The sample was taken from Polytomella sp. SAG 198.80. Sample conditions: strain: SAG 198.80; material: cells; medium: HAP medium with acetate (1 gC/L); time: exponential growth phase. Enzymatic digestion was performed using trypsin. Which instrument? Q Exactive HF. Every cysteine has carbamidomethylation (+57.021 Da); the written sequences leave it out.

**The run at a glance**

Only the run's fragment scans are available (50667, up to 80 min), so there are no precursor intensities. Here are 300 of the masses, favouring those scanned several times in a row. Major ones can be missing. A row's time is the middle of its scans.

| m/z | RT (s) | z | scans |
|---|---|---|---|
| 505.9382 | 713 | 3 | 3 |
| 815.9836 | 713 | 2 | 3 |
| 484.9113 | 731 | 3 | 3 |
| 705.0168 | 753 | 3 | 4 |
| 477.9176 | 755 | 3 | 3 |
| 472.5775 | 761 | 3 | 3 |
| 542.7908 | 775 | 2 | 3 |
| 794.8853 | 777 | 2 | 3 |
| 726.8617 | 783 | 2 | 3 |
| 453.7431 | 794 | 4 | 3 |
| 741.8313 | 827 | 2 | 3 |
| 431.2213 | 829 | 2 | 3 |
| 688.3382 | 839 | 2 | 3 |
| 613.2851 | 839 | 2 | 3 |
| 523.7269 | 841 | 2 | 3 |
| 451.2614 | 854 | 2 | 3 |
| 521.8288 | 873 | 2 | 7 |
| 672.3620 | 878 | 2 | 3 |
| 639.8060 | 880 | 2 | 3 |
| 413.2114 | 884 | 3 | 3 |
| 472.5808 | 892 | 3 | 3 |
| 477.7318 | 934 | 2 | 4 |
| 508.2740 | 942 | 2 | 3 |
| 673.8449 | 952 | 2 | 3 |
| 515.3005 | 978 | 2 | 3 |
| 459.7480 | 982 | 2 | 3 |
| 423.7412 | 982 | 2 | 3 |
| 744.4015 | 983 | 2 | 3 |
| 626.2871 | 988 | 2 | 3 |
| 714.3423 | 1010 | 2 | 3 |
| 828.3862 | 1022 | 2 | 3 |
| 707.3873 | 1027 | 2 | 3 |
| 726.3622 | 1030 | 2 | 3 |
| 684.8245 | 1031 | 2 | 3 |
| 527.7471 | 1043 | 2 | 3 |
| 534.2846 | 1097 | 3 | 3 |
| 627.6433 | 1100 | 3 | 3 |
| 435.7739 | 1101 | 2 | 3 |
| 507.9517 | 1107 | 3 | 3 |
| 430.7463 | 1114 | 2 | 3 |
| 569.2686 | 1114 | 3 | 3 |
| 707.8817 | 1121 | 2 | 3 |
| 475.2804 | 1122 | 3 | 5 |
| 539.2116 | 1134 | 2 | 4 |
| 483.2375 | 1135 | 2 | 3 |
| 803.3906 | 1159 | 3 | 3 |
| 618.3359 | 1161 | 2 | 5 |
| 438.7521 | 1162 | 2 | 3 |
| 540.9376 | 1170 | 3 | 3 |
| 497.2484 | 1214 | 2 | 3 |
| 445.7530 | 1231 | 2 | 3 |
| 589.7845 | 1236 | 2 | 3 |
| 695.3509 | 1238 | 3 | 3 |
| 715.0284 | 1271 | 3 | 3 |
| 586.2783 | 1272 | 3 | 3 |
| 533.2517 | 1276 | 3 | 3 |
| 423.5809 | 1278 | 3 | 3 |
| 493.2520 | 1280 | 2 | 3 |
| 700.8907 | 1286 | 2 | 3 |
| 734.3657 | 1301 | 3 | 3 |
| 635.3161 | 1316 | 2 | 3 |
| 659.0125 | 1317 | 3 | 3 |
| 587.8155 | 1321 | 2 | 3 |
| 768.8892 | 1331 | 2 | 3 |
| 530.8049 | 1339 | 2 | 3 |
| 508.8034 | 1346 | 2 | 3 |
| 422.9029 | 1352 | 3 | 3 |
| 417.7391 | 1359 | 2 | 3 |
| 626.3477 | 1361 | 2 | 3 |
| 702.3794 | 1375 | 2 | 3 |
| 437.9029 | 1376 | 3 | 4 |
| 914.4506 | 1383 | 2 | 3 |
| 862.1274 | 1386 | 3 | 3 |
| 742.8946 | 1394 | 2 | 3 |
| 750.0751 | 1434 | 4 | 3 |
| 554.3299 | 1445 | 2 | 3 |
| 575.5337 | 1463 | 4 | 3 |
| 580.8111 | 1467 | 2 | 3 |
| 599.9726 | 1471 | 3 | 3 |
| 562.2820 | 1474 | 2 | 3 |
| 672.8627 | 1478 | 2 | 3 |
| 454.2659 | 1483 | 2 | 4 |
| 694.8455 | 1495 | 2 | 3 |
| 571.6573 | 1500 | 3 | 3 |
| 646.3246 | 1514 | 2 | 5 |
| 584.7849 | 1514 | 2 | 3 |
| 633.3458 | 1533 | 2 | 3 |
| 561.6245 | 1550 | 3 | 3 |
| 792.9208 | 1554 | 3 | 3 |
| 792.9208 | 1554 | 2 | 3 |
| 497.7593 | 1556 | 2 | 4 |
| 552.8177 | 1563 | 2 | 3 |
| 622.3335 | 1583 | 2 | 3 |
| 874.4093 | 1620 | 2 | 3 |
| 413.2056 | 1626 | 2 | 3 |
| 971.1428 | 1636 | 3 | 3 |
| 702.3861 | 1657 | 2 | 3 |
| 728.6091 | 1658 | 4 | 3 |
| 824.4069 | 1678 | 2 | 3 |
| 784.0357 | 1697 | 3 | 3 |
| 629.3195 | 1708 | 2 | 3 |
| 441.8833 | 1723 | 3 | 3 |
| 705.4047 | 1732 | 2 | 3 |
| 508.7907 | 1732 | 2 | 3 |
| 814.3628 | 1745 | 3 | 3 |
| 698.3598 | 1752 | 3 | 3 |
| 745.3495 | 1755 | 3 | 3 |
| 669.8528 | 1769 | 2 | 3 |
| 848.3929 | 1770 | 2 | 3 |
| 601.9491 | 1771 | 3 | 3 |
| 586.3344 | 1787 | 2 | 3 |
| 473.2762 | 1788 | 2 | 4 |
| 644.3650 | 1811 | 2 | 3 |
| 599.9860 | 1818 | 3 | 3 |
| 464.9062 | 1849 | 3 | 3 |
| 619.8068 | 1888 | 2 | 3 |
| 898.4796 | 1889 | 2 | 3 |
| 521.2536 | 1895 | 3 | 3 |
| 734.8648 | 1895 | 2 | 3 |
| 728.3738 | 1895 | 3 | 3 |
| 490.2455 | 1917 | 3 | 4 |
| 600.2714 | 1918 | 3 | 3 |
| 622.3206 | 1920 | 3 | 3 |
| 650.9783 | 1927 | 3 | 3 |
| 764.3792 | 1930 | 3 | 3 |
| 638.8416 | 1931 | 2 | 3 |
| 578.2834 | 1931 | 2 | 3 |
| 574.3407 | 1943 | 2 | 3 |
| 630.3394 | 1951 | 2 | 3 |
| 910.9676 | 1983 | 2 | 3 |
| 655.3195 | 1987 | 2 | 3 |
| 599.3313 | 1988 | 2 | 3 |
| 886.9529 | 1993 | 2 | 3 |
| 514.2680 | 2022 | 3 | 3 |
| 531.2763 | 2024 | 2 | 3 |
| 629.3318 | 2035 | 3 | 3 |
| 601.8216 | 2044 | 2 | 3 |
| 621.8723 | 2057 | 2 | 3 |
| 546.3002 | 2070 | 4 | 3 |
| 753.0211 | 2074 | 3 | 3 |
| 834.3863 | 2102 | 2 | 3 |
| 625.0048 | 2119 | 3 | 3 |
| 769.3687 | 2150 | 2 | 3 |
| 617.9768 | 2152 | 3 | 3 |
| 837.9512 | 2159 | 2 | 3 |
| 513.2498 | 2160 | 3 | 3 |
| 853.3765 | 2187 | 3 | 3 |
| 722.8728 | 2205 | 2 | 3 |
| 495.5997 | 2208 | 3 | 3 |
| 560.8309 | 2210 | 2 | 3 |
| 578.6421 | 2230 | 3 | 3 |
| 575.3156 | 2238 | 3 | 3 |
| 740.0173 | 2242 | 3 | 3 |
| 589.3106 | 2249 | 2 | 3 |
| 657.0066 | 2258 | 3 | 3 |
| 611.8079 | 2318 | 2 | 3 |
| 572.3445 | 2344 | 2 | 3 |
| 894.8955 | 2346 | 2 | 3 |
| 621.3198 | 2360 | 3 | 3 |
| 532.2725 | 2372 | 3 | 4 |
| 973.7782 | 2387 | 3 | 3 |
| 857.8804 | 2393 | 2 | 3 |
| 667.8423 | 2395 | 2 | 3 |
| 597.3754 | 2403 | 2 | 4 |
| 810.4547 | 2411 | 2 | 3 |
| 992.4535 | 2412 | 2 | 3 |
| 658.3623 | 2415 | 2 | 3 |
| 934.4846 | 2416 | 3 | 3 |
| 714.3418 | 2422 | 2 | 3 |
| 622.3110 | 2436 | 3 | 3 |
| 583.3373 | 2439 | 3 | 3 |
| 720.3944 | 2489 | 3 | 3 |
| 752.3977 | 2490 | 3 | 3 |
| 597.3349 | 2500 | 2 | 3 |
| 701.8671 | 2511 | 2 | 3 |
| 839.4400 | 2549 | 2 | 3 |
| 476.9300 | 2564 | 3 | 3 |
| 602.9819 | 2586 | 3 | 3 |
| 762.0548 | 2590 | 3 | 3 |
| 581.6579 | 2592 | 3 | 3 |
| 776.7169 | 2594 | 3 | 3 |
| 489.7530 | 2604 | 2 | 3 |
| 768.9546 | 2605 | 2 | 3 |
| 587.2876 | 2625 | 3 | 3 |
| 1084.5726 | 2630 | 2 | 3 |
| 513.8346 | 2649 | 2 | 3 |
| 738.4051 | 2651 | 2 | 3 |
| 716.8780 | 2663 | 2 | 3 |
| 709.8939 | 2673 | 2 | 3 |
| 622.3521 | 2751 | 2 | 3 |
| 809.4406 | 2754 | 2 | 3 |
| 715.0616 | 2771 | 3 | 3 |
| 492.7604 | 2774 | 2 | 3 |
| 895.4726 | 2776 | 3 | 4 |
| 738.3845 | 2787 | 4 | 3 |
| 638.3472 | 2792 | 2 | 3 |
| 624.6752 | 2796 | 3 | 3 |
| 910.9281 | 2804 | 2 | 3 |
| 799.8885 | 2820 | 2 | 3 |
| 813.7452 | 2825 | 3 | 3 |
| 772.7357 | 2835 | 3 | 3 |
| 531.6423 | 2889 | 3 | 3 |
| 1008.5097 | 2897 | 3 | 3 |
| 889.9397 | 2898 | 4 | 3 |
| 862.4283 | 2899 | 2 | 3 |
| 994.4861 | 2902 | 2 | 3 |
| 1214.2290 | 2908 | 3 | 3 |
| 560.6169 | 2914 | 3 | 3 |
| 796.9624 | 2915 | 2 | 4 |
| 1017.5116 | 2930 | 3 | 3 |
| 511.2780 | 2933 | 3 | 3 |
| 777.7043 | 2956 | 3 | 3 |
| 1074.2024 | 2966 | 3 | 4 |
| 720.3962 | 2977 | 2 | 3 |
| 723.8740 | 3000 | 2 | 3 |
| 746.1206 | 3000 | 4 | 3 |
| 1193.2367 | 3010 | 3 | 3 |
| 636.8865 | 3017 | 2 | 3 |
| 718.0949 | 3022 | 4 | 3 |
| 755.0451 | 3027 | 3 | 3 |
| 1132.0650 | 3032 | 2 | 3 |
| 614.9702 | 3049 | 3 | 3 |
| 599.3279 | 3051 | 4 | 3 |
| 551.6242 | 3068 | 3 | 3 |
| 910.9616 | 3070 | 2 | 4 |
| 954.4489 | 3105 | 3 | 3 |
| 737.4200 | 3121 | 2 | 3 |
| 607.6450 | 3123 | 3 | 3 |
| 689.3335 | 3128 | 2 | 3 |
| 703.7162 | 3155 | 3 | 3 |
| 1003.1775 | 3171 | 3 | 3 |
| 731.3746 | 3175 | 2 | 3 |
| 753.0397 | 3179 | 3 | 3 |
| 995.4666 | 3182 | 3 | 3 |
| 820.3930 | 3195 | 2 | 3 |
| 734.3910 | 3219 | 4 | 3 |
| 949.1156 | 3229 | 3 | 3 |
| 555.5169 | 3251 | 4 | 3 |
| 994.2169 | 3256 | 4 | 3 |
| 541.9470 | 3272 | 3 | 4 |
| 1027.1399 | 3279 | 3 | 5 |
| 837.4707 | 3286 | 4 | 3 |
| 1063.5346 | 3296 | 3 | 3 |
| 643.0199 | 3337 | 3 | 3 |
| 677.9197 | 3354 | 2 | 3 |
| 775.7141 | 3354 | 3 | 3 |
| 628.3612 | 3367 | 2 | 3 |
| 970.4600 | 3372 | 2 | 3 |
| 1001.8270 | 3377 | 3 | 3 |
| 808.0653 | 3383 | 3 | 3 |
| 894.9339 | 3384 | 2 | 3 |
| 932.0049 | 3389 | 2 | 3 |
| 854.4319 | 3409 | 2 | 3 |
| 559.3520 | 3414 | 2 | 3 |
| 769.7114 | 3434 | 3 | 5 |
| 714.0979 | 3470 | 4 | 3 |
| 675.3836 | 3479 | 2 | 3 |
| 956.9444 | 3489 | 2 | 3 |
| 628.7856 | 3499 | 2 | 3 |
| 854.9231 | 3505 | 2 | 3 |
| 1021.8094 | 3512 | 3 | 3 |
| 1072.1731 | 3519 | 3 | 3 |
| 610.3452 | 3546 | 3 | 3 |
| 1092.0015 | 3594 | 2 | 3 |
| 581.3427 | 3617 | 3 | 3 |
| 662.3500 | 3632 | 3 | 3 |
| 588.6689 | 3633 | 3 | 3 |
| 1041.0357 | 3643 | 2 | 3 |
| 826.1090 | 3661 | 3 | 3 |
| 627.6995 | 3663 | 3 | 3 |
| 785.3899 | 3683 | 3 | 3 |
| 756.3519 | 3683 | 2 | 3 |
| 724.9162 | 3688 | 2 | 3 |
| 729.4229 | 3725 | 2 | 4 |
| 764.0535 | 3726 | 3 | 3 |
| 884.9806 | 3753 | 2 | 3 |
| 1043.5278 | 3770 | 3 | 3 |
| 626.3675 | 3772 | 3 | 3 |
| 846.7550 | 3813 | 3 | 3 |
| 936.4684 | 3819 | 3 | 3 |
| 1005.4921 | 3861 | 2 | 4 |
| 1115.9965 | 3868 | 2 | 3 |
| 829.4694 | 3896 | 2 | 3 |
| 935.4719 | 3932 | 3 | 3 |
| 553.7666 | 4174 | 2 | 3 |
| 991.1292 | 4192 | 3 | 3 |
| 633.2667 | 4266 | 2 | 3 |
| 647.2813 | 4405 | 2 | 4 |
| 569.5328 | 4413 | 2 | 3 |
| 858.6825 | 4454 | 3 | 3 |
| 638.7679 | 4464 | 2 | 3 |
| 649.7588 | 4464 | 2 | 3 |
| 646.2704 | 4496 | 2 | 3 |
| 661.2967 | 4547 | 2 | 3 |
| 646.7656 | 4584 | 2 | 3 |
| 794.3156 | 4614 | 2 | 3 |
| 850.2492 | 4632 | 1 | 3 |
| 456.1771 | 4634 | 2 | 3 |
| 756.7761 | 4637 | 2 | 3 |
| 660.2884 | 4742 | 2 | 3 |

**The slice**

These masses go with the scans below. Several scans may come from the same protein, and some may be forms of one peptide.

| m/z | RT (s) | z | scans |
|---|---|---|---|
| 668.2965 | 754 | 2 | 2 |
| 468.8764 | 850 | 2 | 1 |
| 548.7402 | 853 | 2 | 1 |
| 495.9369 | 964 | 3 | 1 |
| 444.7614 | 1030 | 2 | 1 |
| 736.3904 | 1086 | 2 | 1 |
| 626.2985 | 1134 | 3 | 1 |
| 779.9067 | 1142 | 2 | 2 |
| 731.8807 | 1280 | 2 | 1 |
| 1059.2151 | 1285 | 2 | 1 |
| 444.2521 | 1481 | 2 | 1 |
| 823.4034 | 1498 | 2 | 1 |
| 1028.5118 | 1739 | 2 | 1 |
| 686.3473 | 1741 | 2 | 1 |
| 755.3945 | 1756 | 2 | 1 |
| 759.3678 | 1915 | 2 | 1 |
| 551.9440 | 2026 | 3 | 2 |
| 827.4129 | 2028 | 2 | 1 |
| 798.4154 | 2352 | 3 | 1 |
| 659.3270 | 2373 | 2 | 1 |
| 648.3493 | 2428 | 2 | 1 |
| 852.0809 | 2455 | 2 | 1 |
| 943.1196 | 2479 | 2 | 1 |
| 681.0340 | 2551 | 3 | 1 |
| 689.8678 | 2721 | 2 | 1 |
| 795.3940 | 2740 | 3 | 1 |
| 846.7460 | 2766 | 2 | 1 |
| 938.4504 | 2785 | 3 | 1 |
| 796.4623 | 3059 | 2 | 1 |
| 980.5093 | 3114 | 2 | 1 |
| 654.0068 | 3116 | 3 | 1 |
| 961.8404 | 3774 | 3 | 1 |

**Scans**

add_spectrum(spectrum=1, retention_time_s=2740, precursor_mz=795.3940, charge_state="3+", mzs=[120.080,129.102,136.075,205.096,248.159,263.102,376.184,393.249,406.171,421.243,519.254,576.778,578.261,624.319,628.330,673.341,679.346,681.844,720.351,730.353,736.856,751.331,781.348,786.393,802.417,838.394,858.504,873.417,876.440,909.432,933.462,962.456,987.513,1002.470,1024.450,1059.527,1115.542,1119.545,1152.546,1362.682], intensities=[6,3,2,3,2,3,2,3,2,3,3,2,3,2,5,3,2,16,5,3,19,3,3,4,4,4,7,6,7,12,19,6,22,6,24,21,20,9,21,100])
Best match: FGSNIDFLQPLKDACTSELTK
Probability: 0.99
Ions assigned:
- 120.08: imm(F)
- 129.10: y1-H2O
- 205.10: b2
- 248.16: y2
- 263.10: int DF
- 376.18: int IDF
- 406.17: b4
- 519.25: b5
- 576.78: y10++
- 624.32: y11-H2O++
- 673.34: y12-NH3++
- 681.84: y12++
- 781.35: b7
- 802.42: y14++
- 838.39: y7
- 909.43: y8
- 933.46: y16++
- 1024.45: y9
- 1119.55: b10
- 1152.55: y10
- 1362.68: y12

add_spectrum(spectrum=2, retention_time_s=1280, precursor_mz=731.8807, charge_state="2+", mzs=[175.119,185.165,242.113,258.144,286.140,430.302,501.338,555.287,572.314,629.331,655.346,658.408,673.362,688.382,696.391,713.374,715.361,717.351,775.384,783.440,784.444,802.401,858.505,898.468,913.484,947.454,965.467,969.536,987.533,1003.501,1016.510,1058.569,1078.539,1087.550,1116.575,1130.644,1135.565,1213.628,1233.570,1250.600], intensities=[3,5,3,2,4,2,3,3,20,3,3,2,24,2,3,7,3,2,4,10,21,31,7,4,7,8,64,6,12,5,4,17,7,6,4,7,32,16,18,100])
Best match: LVN[Deamidated]GLYETPSNVR
Probability: 0.90
Ions assigned:
- 175.12: y1
- 185.17: a2
- 286.14: int N[Deamidated]GL
- 555.29: y5-NH3
- 572.31: y5
- 655.35: y6-H2O
- 673.36: y6
- 802.40: y7
- 947.45: y8-H2O
- 965.47: y8
- 1135.57: y10
- 1233.57: y11-NH3
- 1250.60: y11

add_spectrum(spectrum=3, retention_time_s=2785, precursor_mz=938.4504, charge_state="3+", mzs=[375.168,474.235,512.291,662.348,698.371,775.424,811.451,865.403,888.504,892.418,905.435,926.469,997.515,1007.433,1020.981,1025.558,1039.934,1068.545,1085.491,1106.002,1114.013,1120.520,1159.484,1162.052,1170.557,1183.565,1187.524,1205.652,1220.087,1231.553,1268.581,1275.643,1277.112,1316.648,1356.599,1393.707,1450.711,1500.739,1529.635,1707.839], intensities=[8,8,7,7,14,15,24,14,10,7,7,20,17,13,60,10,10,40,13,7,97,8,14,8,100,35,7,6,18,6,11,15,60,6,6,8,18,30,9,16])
Best match: IHEDSIQDMQISTDATHLITASLDR isolated at M+3
Probability: 0.30
Not ruled out: IHEDSIQDMQ[Deamidated]ISTDATHLITASLDR isolated at M+2 (0.15); IHEDSIQ[Deamidated]DMQISTDATHLITASLDR isolated at M+2 (0.15)
Deamidation and a 13C precursor both add about 1 Da.
Ions assigned, assuming the first:
- 662.35: y6
- 698.37: y13-H2O++
- 775.42: y7
- 888.50: y8
- 1025.56: y9
- 1500.74: y14

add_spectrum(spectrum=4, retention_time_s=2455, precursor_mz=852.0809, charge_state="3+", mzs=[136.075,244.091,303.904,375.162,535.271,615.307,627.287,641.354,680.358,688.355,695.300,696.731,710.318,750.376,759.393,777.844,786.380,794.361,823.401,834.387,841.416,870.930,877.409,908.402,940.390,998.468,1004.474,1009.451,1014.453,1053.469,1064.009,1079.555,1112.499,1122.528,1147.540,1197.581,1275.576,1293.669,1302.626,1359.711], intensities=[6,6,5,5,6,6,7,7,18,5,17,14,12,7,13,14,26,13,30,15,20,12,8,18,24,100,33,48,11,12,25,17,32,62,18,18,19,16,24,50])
Best match: ASHM[Oxidation]ALTLYAADGILTNVCSSDVK isolated at M+1
Probability: 0.90
Ions assigned:
- 136.08: imm(Y)
- 244.09: int ADG
- 535.27: y5
- 627.29: b6
- 695.30: y6
- 710.32: b7-H2O
- 794.36: y7
- 823.40: b16++
- 841.42: b8
- 908.40: y8
- 1004.47: b9
- 1009.45: y9
- 1122.53: y10
- 1197.58: b12-CH4SO

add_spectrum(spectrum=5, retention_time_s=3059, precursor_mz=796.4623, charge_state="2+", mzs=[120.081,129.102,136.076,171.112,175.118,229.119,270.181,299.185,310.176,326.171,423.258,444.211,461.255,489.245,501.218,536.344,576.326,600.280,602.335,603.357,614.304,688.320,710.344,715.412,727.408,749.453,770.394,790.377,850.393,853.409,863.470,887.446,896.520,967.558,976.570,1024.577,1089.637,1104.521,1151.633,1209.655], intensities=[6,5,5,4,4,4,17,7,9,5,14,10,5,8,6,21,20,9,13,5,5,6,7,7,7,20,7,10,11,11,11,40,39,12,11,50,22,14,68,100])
Best match: VGLLGQGAFGGVILYK
Probability: 0.99
Ions assigned:
- 120.08: imm(F)
- 129.10: a2
- 136.08: imm(Y)
- 171.11: int GL
- 270.18: b3
- 310.18: y2
- 423.26: y3
- 536.34: y4
- 749.45: y7
- 896.52: y8
- 967.56: y9
- 1024.58: y10
- 1209.66: y12

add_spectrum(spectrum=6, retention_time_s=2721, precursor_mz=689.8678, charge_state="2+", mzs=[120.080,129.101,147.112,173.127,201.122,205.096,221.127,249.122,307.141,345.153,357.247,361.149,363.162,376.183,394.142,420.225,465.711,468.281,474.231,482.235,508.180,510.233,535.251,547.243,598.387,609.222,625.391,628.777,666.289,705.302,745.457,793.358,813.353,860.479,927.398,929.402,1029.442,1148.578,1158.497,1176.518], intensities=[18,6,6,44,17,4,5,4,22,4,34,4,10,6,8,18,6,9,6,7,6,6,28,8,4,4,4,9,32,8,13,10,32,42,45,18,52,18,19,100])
Against scan 1, the neutral mass is about 1005.44 Da lighter. Recurring here: scan 1's b2. Moved by the same mass: that scan's y10 to 147.11 (y1 here), y12 to 357.25 (y3 here).
Best match: FGSNIDFLQPLK
Probability: 0.99
Ions assigned:
- 120.08: imm(F)
- 129.10: y1-H2O
- 147.11: y1
- 205.10: b2
- 357.25: y3
- 468.28: y4-NH3
- 598.39: y5
- 745.46: y6
- 860.48: y7
Probable co-eluting peptide: TVFTNFMDLCK, charge 2, m/z 688.32; its peaks: b2 201.12, y2 307.14, y3 420.23, y4 535.25, y5 666.29, y6 813.35, y7 927.40

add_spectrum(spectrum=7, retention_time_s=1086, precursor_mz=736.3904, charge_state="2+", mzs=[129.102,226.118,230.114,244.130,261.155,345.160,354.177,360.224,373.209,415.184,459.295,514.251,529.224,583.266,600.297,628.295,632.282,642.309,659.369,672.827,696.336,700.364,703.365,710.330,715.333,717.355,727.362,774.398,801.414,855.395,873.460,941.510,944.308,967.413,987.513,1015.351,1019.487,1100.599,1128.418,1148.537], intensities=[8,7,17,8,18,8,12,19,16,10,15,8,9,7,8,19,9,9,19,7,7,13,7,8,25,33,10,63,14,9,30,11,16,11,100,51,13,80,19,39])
Best match: AATQINVDAEVVNK
Probability: 0.99
Ions assigned:
- 129.10: y1-H2O
- 226.12: b3-H2O
- 230.11: int TQ
- 244.13: b3
- 261.16: y2
- 354.18: b4-H2O
- 360.22: y3
- 415.18: int VDAE
- 459.30: y4
- 659.37: y6
- 774.40: y7
- 873.46: y8
- 987.51: y9
- 1100.60: y10

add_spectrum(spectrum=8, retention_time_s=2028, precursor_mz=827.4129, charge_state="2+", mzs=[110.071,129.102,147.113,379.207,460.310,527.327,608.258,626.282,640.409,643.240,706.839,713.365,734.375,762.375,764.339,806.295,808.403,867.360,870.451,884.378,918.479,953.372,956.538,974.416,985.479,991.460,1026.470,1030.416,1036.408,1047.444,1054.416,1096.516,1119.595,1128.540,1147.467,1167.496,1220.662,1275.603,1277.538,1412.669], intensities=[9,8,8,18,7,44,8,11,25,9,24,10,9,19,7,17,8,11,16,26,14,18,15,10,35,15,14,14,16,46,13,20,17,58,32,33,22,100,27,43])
Best match: LQHFDNEYFTLVK
Probability: 0.99
Ions assigned:
- 110.07: imm(H)
- 129.10: y1-H2O
- 147.11: y1
- 379.21: b3
- 460.31: y4
- 706.84: y11++
- 867.36: b7-NH3
- 884.38: b7
- 1030.42: b8-NH3
- 1047.44: b8
- 1128.54: y9
- 1275.60: y10
- 1277.54: b10-H2O
- 1412.67: y11

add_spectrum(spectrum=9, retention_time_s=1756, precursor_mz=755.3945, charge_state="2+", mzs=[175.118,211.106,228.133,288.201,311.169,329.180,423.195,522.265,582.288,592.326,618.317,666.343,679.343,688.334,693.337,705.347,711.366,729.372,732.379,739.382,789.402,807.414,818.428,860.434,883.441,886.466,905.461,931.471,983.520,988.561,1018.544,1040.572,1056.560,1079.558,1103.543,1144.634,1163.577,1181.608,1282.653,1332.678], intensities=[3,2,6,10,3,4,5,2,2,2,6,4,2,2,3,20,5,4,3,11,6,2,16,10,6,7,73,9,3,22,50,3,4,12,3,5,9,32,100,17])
Best match: VQTYLSLSSQDIR
Probability: 0.99
Ions assigned:
- 175.12: y1
- 211.11: b2-NH3
- 228.13: b2
- 288.20: y2
- 311.17: b3-H2O
- 329.18: b3
- 618.32: y5
- 705.35: y6
- 818.43: y7
- 905.46: y8
- 1018.54: y9
- 1181.61: y10
- 1282.65: y11

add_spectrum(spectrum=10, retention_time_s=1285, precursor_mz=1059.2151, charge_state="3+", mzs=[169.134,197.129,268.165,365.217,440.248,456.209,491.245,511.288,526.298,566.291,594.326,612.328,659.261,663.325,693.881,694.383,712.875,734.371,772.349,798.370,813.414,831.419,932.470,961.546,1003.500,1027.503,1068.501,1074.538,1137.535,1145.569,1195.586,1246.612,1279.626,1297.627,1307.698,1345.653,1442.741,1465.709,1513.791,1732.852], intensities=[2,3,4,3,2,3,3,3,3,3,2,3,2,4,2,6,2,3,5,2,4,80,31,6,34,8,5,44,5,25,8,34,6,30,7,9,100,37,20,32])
Best match: AAQSN[Deamidated]GEIKPAASAPAPVAPVTAAATPATADASAK isolated at M+1
Probability: 0.85
Ions assigned:
- 169.13: int PV-CO
- 197.13: int PV
- 268.17: int APV
- 365.22: int PAPV
- 440.25: int PVTAA
- 456.21: int PATAD
- 491.25: y5
- 511.29: int PVTAAA
- 659.26: b7
- 663.33: y7
- 712.88: y16-H2O++
- 734.37: y8
- 772.35: b8
- 813.41: y9-H2O
- 831.42: y9
- 932.47: y10
- 1003.50: y11
- 1074.54: y12
- 1145.57: y13
- 1246.61: y14
- 1279.63: b14-H2O
- 1297.63: b14
- 1442.74: y16
- 1465.71: b16
- 1513.79: y17
- 1732.85: b19

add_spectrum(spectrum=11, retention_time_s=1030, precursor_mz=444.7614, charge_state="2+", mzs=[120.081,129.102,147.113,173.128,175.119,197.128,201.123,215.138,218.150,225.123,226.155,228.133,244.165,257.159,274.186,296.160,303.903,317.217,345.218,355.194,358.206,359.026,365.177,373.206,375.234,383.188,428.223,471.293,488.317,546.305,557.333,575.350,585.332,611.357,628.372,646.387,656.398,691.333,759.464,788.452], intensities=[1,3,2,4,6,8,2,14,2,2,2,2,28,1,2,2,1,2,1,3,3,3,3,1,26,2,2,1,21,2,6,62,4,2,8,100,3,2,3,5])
Best match: ELASITVR
Probability: 0.99
Ions assigned:
- 173.13: int SI-CO
- 175.12: y1
- 201.12: int SI
- 215.14: a2
- 225.12: b2-H2O
- 257.16: y2-NH3
- 274.19: y2
- 296.16: b3-H2O
- 358.21: y3-NH3
- 373.21: int ASIT
- 375.23: y3
- 383.19: b4-H2O
- 471.29: y4-NH3
- 488.32: y4
- 557.33: y5-H2O
- 575.35: y5
- 628.37: y6-H2O
- 646.39: y6
- 759.46: y7

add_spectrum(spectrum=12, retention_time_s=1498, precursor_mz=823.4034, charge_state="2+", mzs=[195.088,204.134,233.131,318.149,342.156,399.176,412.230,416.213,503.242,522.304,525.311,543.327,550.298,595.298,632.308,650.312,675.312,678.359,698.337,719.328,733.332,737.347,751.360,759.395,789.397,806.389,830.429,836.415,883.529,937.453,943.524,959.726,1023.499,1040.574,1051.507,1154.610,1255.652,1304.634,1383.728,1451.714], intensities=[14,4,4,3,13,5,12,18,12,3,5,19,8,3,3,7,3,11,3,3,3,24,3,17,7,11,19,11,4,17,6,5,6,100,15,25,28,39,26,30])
Best match: GHFGPVNTVSFSPDGK
Probability: 0.99
Ions assigned:
- 195.09: b2
- 204.13: y2
- 342.16: b3
- 399.18: b4
- 416.21: y4
- 503.24: y5
- 595.30: b6
- 632.31: y6-H2O
- 650.31: y6
- 719.33: y7-H2O
- 737.35: y7
- 836.42: y8
- 937.45: y9
- 1051.51: y10
- 1304.63: y13
- 1451.71: y14

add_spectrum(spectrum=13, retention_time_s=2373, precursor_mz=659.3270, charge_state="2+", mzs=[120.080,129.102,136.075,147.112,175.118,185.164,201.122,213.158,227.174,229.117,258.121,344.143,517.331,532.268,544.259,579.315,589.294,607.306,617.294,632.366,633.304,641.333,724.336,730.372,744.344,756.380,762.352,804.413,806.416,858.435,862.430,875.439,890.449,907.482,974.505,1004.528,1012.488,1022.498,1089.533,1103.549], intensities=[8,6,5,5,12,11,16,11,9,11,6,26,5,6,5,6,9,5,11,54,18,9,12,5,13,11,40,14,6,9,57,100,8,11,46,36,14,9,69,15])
Best match: DLDVLETELDR
Probability: 0.98
Ions assigned:
- 175.12: y1
- 185.16: int VL-CO
- 201.12: a2
- 213.16: int VL
- 229.12: b2
- 344.14: b3
- 532.27: y4
- 744.34: y6-H2O
- 762.35: y6
- 875.44: y7
- 974.51: y8
- 1089.53: y9

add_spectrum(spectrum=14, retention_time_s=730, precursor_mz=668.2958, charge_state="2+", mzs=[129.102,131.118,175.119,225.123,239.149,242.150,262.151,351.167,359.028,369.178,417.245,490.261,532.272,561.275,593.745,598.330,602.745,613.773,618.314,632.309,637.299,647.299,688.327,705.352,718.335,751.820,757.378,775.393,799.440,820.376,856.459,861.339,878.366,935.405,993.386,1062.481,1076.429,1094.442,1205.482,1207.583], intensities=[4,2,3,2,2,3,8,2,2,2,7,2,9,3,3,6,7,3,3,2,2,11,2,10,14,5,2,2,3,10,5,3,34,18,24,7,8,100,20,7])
Best match: LQTDCADDIER
Probability: 0.99
Ions assigned:
- 175.12: y1
- 225.12: b2-NH3
- 242.15: b2
- 417.25: y3
- 532.27: y4
- 602.75: y10-H2O++
- 647.30: y5
- 718.34: y6
- 861.34: y7-NH3
- 878.37: y7
- 993.39: y8
- 1076.43: y9-H2O
- 1094.44: y9
- 1205.48: y10-NH3

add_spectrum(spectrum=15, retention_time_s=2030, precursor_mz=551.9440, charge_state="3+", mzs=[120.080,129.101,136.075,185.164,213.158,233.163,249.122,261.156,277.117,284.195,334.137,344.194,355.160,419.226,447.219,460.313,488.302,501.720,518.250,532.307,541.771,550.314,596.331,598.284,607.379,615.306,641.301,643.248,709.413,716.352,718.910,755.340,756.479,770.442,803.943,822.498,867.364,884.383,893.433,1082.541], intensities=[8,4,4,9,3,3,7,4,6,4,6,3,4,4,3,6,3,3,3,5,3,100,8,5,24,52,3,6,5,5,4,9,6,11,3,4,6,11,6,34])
Best match: LQHFDNEYFTLVK
Probability: 0.90
Ions assigned:
- 120.08: imm(F)
- 129.10: y1-H2O
- 136.08: imm(Y)
- 460.31: y4
- 607.38: y5
- 641.30: b5
- 755.34: b6
- 770.44: y6
- 867.36: b7-NH3
- 884.38: b7

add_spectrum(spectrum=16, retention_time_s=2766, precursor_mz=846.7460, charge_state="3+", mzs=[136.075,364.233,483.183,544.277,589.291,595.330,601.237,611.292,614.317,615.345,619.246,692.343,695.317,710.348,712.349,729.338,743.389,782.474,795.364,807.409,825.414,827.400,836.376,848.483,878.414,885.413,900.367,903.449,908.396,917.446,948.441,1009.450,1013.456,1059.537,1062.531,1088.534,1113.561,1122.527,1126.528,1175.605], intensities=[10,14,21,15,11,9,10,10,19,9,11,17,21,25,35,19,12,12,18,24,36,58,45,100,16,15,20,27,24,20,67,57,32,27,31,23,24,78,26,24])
Best match: ASHMALTLYAADGILTNVCSSDVK isolated at M+1
Probability: 0.90
Ions assigned:
- 136.08: imm(Y)
- 611.29: b6
- 695.32: y6
- 712.35: b7
- 807.41: b8-H2O
- 825.41: b8
- 908.40: y8
- 1009.45: y9
- 1059.54: b10
- 1122.53: y10

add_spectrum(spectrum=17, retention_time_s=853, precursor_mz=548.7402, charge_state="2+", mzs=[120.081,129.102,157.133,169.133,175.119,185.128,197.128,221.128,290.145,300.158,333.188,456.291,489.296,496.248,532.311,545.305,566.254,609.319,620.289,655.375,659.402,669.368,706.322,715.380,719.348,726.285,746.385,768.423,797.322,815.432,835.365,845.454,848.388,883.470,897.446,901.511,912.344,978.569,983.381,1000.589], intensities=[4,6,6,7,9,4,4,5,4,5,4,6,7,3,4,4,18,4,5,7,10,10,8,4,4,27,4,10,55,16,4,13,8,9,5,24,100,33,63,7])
Best match: LADACFEDR
Probability: 0.99
Ions assigned:
- 120.08: imm(F)
- 157.13: a2
- 175.12: y1
- 185.13: b2
- 290.15: y2
- 300.16: b3
- 566.25: y4
- 726.29: y5
- 797.32: y6
- 912.34: y7
- 983.38: y8

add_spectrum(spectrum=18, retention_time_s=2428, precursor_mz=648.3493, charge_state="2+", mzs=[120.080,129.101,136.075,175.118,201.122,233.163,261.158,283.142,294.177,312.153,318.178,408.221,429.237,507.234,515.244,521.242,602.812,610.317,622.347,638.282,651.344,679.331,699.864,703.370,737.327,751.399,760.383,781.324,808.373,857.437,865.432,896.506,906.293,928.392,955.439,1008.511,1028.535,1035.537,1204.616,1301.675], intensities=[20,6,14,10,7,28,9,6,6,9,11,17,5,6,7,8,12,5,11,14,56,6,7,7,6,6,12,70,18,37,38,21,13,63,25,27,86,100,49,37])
Best match: FIGINETLNFK
Probability: 0.99
Ions assigned:
- 120.08: imm(F)
- 129.10: y1-H2O
- 233.16: a2
- 261.16: b2
- 294.18: y2
- 318.18: b3
- 408.22: y3
- 622.35: y5
- 751.40: y6
- 865.43: y7
- 1035.54: y9

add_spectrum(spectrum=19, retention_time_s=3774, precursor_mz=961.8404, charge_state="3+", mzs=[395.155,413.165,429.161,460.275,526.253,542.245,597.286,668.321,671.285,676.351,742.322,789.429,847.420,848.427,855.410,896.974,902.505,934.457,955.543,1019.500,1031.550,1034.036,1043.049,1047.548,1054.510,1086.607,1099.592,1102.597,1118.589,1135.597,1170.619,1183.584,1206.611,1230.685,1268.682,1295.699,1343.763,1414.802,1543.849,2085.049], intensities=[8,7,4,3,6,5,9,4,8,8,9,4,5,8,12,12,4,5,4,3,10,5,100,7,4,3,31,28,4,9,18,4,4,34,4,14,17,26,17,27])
Best match: EEATLAALPSDELEALKAEIISEAIEK
Probability: 0.99
Ions assigned:
- 413.17: b4-H2O
- 429.16: int PSDE
- 460.28: y4
- 526.25: b5-H2O
- 542.25: int PSDEL
- 597.29: b6-H2O
- 668.32: b7-H2O
- 671.29: int PSDELE
- 676.35: y6
- 789.43: y7
- 902.51: y8
- 1031.55: y9
- 1034.04: y19-H2O++
- 1043.05: y19++
- 1099.59: y20++
- 1102.60: y10
- 1170.62: y22++
- 1230.69: y11
- 1268.68: y24-H2O++
- 1295.70: b25-H2O++
- 1343.76: y12
- 1414.80: y13
- 1543.85: y14
- 2085.05: y19

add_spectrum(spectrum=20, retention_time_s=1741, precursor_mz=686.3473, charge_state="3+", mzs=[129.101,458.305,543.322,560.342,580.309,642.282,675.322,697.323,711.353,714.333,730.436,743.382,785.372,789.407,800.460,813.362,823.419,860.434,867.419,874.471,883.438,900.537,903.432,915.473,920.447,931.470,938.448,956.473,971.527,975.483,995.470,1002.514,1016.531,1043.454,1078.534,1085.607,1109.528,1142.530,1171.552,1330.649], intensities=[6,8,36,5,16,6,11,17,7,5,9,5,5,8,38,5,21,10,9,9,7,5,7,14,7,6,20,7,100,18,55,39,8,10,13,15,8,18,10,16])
Best match: EQLNIQEAQSDGSLPLSAR isolated at M+1
Probability: 0.85
Ions assigned:
- 543.32: y5
- 580.31: b5-H2O
- 800.46: y8
- 915.47: y9
- 1002.51: y10
- 1330.65: y13

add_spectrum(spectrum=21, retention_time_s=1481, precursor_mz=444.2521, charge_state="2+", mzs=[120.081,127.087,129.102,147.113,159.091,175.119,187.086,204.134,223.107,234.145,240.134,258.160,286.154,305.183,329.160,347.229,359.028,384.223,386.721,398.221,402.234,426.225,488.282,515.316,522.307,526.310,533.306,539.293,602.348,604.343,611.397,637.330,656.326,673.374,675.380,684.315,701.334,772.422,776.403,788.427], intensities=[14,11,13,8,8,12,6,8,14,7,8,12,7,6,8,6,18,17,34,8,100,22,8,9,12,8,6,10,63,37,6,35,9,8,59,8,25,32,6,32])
Best match: VWSLPTGK
Probability: 0.99
Ions assigned:
- 129.10: y1-H2O
- 147.11: y1
- 159.09: imm(W)
- 204.13: y2
- 258.16: y5++
- 286.15: b2
- 305.18: y3
- 384.22: y4-H2O
- 402.23: y4
- 515.32: y5
- 602.35: y6
- 788.43: y7

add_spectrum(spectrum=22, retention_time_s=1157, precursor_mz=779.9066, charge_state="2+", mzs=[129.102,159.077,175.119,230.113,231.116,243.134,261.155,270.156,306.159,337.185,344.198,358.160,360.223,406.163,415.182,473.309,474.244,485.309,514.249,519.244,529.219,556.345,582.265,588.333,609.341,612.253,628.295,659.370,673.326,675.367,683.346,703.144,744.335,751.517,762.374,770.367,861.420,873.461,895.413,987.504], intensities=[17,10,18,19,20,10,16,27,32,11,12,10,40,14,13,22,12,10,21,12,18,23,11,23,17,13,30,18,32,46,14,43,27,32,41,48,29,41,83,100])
Against scan 7, the neutral mass is about 87.03 Da heavier. The peaks in common include that scan's y2, y3, y6, y8 and y9.
Best match: SAATQINVDAEVVNK
Probability: 0.99
Ions assigned:
- 129.10: y1-H2O
- 159.08: b2
- 230.11: b3
- 261.16: y2
- 360.22: y3
- 415.18: int VDAE
- 588.33: y5
- 659.37: y6
- 873.46: y8
- 987.50: y9

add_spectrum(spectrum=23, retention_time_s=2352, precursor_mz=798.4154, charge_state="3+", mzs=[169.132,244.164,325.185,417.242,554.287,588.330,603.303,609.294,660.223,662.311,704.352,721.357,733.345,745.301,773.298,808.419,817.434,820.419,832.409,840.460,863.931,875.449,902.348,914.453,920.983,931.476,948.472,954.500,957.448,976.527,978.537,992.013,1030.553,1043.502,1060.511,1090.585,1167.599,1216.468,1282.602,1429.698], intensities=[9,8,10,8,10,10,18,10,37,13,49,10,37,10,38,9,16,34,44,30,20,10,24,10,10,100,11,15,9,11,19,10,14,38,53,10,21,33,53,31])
Best match: PVQSAALSPIFDHVVVAGGQDASK
Probability: 0.90
Ions assigned:
- 169.13: a2
- 325.19: b3
- 554.29: b6
- 662.31: y7
- 733.35: y8
- 820.42: y16++
- 832.41: y9
- 863.93: y17++
- 914.45: y10-NH3
- 931.48: y10
- 1030.55: y11
- 1167.60: y12
- 1429.70: y14

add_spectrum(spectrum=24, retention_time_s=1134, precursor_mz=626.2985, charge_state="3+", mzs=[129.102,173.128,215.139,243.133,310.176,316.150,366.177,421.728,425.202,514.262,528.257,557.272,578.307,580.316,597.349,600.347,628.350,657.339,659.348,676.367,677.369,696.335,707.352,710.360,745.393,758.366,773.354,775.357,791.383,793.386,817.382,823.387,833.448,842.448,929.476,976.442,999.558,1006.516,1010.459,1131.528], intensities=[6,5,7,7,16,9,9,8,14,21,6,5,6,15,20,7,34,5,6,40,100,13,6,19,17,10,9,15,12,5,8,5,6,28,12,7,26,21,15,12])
Best match: NPFAQSTSDSPANYHLK
Probability: 0.90
Ions assigned:
- 129.10: y1-H2O
- 421.73: y7++
- 557.27: y10-H2O++
- 657.34: y5-NH3
- 745.39: y6
- 842.45: y7
- 929.48: y8
- 1131.53: y10

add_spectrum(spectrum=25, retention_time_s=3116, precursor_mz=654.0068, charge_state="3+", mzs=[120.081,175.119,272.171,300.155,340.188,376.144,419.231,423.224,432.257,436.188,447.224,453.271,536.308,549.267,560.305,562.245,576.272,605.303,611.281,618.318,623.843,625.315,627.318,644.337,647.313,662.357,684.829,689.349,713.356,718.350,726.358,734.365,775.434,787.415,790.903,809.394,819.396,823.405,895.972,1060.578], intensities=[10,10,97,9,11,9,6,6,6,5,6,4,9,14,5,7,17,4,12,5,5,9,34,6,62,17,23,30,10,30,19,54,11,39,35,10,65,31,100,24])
Best match: LADFLEPEIITAPYDPR
Probability: 0.99
Ions assigned:
- 120.08: imm(F)
- 175.12: y1
- 272.17: y2
- 300.16: b3
- 340.19: int LEP
- 419.23: a4
- 447.22: b4
- 453.27: int PEII
- 560.31: b5
- 647.31: y5
- 689.35: b6
- 718.35: y6
- 819.40: y7

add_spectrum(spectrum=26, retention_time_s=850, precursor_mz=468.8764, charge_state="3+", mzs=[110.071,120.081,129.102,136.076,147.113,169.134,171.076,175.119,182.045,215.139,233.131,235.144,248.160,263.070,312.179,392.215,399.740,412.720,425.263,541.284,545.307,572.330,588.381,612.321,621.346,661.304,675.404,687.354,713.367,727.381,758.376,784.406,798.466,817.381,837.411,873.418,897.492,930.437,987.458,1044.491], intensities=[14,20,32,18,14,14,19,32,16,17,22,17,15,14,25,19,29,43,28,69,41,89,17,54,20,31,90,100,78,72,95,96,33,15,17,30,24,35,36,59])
Best match: TDGSGGGDADFLHR
Probability: 0.99
Ions assigned:
- 110.07: imm(H)
- 120.08: imm(F)
- 175.12: y1
- 312.18: y2
- 425.26: y3
- 572.33: y4
- 687.35: y5
- 873.42: y7
- 930.44: y8
- 987.46: y9
- 1044.49: y10

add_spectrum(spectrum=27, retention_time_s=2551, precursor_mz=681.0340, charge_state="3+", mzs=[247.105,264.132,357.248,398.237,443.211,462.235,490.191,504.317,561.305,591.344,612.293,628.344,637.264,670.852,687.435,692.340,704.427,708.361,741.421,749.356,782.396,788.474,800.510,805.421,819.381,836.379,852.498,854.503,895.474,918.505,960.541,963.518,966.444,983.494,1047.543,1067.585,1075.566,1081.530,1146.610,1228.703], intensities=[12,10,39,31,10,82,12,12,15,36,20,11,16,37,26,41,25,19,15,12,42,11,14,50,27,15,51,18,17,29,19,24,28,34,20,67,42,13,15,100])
Best match: AVKPGEAELADCLNSIIIK
Probability: 0.90
Ions assigned:
- 687.44: y6
- 782.40: b8
- 800.51: y7
- 895.47: b9
- 960.54: y8
- 1075.57: y9
- 1081.53: b11
- 1146.61: y10
Probable co-eluting peptide: EALELLMVPM[Oxidation]AK, charge 2, m/z 680.86; its peaks: y4 462.24, y6 692.34, y7 805.42, y8 918.51, y9 1047.54

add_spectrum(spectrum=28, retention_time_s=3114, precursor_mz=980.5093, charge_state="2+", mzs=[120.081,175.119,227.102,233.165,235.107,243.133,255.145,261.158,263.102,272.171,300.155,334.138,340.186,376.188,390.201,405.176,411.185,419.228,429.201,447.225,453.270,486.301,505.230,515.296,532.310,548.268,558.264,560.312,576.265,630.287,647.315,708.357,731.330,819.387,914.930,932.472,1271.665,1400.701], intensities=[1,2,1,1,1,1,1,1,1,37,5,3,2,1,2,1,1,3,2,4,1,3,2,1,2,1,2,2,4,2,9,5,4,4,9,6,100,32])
Same neutral mass as scan 25, in a different charge state and at about the same time. The peaks in common include scan 25's b3, b4, b5, y1, y2, y5 and y7.
Best match: LADFLEPEIITAPYDPR
Probability: 0.99
Ions assigned:
- 120.08: imm(F)
- 175.12: y1
- 227.10: int EP
- 233.17: int FL-CO
- 235.11: int DF-CO
- 243.13: int LE
- 255.15: y2-NH3
- 261.16: int FL
- 263.10: int DF
- 272.17: y2
- 300.16: b3
- 334.14: int ADF
- 340.19: int LEP
- 376.19: int DFL
- 390.20: int FLE
- 419.23: a4
- 447.23: b4
- 453.27: int PEII
- 505.23: int DFLE
- 532.31: a5
- 560.31: b5
- 630.29: y5-NH3
- 647.32: y5
- 819.39: y7
- 932.47: y8
- 1271.67: y11
- 1400.70: y12

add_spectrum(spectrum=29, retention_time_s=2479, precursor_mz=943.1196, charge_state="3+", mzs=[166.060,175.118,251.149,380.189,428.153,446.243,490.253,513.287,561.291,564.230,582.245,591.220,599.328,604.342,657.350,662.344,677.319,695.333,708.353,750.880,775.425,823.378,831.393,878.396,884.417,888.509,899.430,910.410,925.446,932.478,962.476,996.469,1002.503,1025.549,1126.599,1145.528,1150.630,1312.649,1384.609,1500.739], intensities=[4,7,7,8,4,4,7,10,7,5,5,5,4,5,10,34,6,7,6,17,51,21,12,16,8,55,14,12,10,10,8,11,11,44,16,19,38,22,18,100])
Best match: IHEDSIQDM[Oxidation]QISTDATHLITASLDR isolated at M+1
Probability: 0.95
Ions assigned:
- 175.12: y1
- 251.15: b2
- 380.19: b3
- 490.25: y4
- 513.29: y9++
- 561.29: y5
- 564.23: b5-H2O
- 582.25: b5
- 599.33: y11++
- 662.34: y6
- 677.32: b6-H2O
- 695.33: b6
- 750.88: y14++
- 775.43: y7
- 823.38: b7
- 888.51: y8
- 1025.55: y9
- 1126.60: y10
- 1312.65: y12
- 1500.74: y14

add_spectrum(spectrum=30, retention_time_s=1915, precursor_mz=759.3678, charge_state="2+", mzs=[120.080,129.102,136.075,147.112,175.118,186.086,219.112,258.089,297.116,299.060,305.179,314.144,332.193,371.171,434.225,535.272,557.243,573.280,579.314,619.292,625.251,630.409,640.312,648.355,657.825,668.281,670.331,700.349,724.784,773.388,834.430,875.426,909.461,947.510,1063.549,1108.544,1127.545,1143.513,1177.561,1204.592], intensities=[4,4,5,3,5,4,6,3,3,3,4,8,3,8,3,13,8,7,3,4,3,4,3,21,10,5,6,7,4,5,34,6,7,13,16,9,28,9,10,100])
Best match: NAQPCLWLTETGK
Probability: 0.99
Ions assigned:
- 129.10: y1-H2O
- 147.11: y1
- 186.09: b2
- 258.09: int PC
- 297.12: b3-NH3
- 305.18: y3
- 314.14: b3
- 371.17: int PCL
- 434.23: y4
- 535.27: y5
- 573.28: int CLWL
- 648.36: y6
- 657.83: y11-H2O++
- 670.33: int PCLWL
- 834.43: y7
- 947.51: y8
- 1204.59: y10

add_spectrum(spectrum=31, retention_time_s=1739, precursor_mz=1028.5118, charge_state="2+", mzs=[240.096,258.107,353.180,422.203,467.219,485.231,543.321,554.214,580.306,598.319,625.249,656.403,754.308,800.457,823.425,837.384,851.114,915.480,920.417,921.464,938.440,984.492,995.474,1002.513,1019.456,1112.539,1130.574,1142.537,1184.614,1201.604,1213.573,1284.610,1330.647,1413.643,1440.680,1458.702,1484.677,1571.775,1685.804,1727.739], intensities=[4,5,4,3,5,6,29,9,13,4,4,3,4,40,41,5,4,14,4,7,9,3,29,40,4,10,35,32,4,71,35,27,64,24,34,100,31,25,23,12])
Best match: EQLNIQEAQSDGSLPLSAR
Probability: 0.99
Ions assigned:
- 240.10: b2-H2O
- 258.11: b2
- 353.18: b3-H2O
- 467.22: b4-H2O
- 485.23: b4
- 543.32: y5
- 580.31: b5-H2O
- 598.32: b5
- 656.40: y6
- 800.46: y8
- 915.48: y9
- 984.49: y10-H2O
- 1002.51: y10
- 1130.57: y11
- 1201.60: y12
- 1330.65: y13
- 1440.68: y14-H2O
- 1458.70: y14
- 1571.78: y15

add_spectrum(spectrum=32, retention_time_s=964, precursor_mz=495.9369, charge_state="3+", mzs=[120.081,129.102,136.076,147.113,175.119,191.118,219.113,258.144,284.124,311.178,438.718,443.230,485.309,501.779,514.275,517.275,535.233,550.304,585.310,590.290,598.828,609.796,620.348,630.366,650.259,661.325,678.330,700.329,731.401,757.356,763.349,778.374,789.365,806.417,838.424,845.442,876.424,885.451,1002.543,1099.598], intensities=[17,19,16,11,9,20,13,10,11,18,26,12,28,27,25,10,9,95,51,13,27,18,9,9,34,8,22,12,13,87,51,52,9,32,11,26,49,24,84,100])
Best match: AFAPPPVEKVESSK
Probability: 0.90
Ions assigned:
- 120.08: imm(F)
- 129.10: y1-H2O
- 147.11: y1
- 191.12: a2
- 219.11: b2
- 501.78: y9++
- 550.30: y10++
- 598.83: y11++
- 806.42: y7
- 1002.54: y9
- 1099.60: y10

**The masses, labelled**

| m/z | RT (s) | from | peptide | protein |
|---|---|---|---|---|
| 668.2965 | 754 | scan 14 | LQTDCADDIER | Golgi apparatus protein 1 (A0A7S0UQB4) |
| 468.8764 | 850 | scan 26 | TDGSGGGDADFLHR | S-acyltransferase (A0A7S0YNH6) |
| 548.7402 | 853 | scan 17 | LADACFEDR | Golgi apparatus protein 1 (A0A7S0UQB4) |
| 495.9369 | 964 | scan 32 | AFAPPPVEKVESSK | Uncharacterized protein (A0A7S0URC0) |
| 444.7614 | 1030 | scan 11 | ELASITVR | Eukaryotic translation initiation factor 3 subunit I (A0A7S0V0Y0) |
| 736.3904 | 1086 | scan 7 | AATQINVDAEVVNK | Uncharacterized protein (A0A7S0URC0) |
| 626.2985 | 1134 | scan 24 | NPFAQSTSDSPANYHLK | Protein kinase domain-containing protein (A0A7S0Y9W3) |
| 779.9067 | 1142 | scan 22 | SAATQINVDAEVVNK | Uncharacterized protein (A0A7S0URC0) |
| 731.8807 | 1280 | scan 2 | LVN[Deamidated]GLYETPSNVR | Protein kinase domain-containing protein (A0A7S0Y9W3) |
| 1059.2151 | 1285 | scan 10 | AAQSN[Deamidated]GEIKPAASAPAPVAPVTAAATPATADASAK isolated at M+1 | Uncharacterized protein (A0A7S0URC0) |
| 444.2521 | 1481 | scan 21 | VWSLPTGK | Eukaryotic translation initiation factor 3 subunit I (A0A7S0V0Y0) |
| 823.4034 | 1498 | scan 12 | GHFGPVNTVSFSPDGK | Eukaryotic translation initiation factor 3 subunit I (A0A7S0V0Y0) |
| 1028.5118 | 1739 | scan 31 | EQLNIQEAQSDGSLPLSAR | Golgi apparatus protein 1 (A0A7S0UQB4) |
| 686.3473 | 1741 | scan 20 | EQLNIQEAQSDGSLPLSAR isolated at M+1 | Golgi apparatus protein 1 (A0A7S0UQB4) |
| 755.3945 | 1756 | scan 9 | VQTYLSLSSQDIR | Golgi apparatus protein 1 (A0A7S0UQB4) |
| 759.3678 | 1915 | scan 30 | NAQPCLWLTETGK | Eukaryotic translation initiation factor 3 subunit I (A0A7S0V0Y0) |
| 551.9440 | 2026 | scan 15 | LQHFDNEYFTLVK | Eukaryotic translation initiation factor 3 subunit I (A0A7S0V0Y0) |
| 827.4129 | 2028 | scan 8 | LQHFDNEYFTLVK | Eukaryotic translation initiation factor 3 subunit I (A0A7S0V0Y0) |
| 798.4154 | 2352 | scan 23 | PVQSAALSPIFDHVVVAGGQDASK | Eukaryotic translation initiation factor 3 subunit I (A0A7S0V0Y0) |
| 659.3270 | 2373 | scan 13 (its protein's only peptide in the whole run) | DLDVLETELDR | Uncharacterized protein (A0A7S0YBE3) (rests on one peptide) |
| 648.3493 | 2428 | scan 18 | FIGINETLNFK | Protein kinase domain-containing protein (A0A7S0Y9W3) |
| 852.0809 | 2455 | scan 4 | ASHM[Oxidation]ALTLYAADGILTNVCSSDVK isolated at M+1 | Golgi apparatus protein 1 (A0A7S0UQB4) |
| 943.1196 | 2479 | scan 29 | IHEDSIQDM[Oxidation]QISTDATHLITASLDR isolated at M+1 | Eukaryotic translation initiation factor 3 subunit I (A0A7S0V0Y0) |
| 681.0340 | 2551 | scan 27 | AVKPGEAELADCLNSIIIK | Golgi apparatus protein 1 (A0A7S0UQB4) |
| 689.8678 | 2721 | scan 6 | FGSNIDFLQPLK | Golgi apparatus protein 1 (A0A7S0UQB4) |
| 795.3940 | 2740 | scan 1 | FGSNIDFLQPLKDACTSELTK | Golgi apparatus protein 1 (A0A7S0UQB4) |
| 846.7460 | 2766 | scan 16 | ASHMALTLYAADGILTNVCSSDVK isolated at M+1 | Golgi apparatus protein 1 (A0A7S0UQB4) |
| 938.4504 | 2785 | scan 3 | IHEDSIQDMQISTDATHLITASLDR isolated at M+3 (only a guess) | Eukaryotic translation initiation factor 3 subunit I (A0A7S0V0Y0), if the peptide is right |
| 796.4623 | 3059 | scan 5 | VGLLGQGAFGGVILYK | Protein kinase domain-containing protein (A0A7S0Y9W3) |
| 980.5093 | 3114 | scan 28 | LADFLEPEIITAPYDPR | Uncharacterized protein (A0A7S0VJ52) |
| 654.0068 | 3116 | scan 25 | LADFLEPEIITAPYDPR | Uncharacterized protein (A0A7S0VJ52) |
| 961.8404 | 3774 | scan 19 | EEATLAALPSDELEALKAEIISEAIEK | Uncharacterized protein (A0A7S0VJ52) |

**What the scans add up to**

- Scans 1, 4, 6, 9, 14, 16, 17, 20, 27 and 31: 8 peptides of Golgi apparatus protein 1 (PPAR00522_LOCUS1567, A0A7S0UQB4, Polytomella parva). These scans cover residues 58-76, 213-231, 292-302, 351-363, 368-376, 416-436 and 727-750 of its 922 residues.
- Scans 2, 5, 18 and 24: 4 peptides of Protein kinase domain-containing protein (PPAR00522_LOCUS1216, A0A7S0Y9W3, Polytomella parva). These scans cover residues 20-35, 50-60, 153-169 and 250-262 of its 365 residues.
- Scans 7, 10, 22 and 32: 4 peptides of Uncharacterized protein (PPAR00522_LOCUS3535, A0A7S0URC0, Polytomella parva). These scans cover residues 35-63 and 218-252 of its 318 residues.
- Scans 8, 11, 12, 15, 21, 23, 29 and 30: 7 peptides of Eukaryotic translation initiation factor 3 subunit I (PPAR00522_LOCUS12993, A0A7S0V0Y0, Polytomella parva). These scans cover residues 31-43, 78-93, 194-218, 239-262, 291-306 and 319-331 of its 333 residues. Scan 3 may belong here too.
- Scans 19, 25 and 28: 2 peptides of Uncharacterized protein (PPAR00522_LOCUS17535, A0A7S0VJ52, Polytomella parva). These scans cover residues 9-35 and 44-60 of its 123 residues.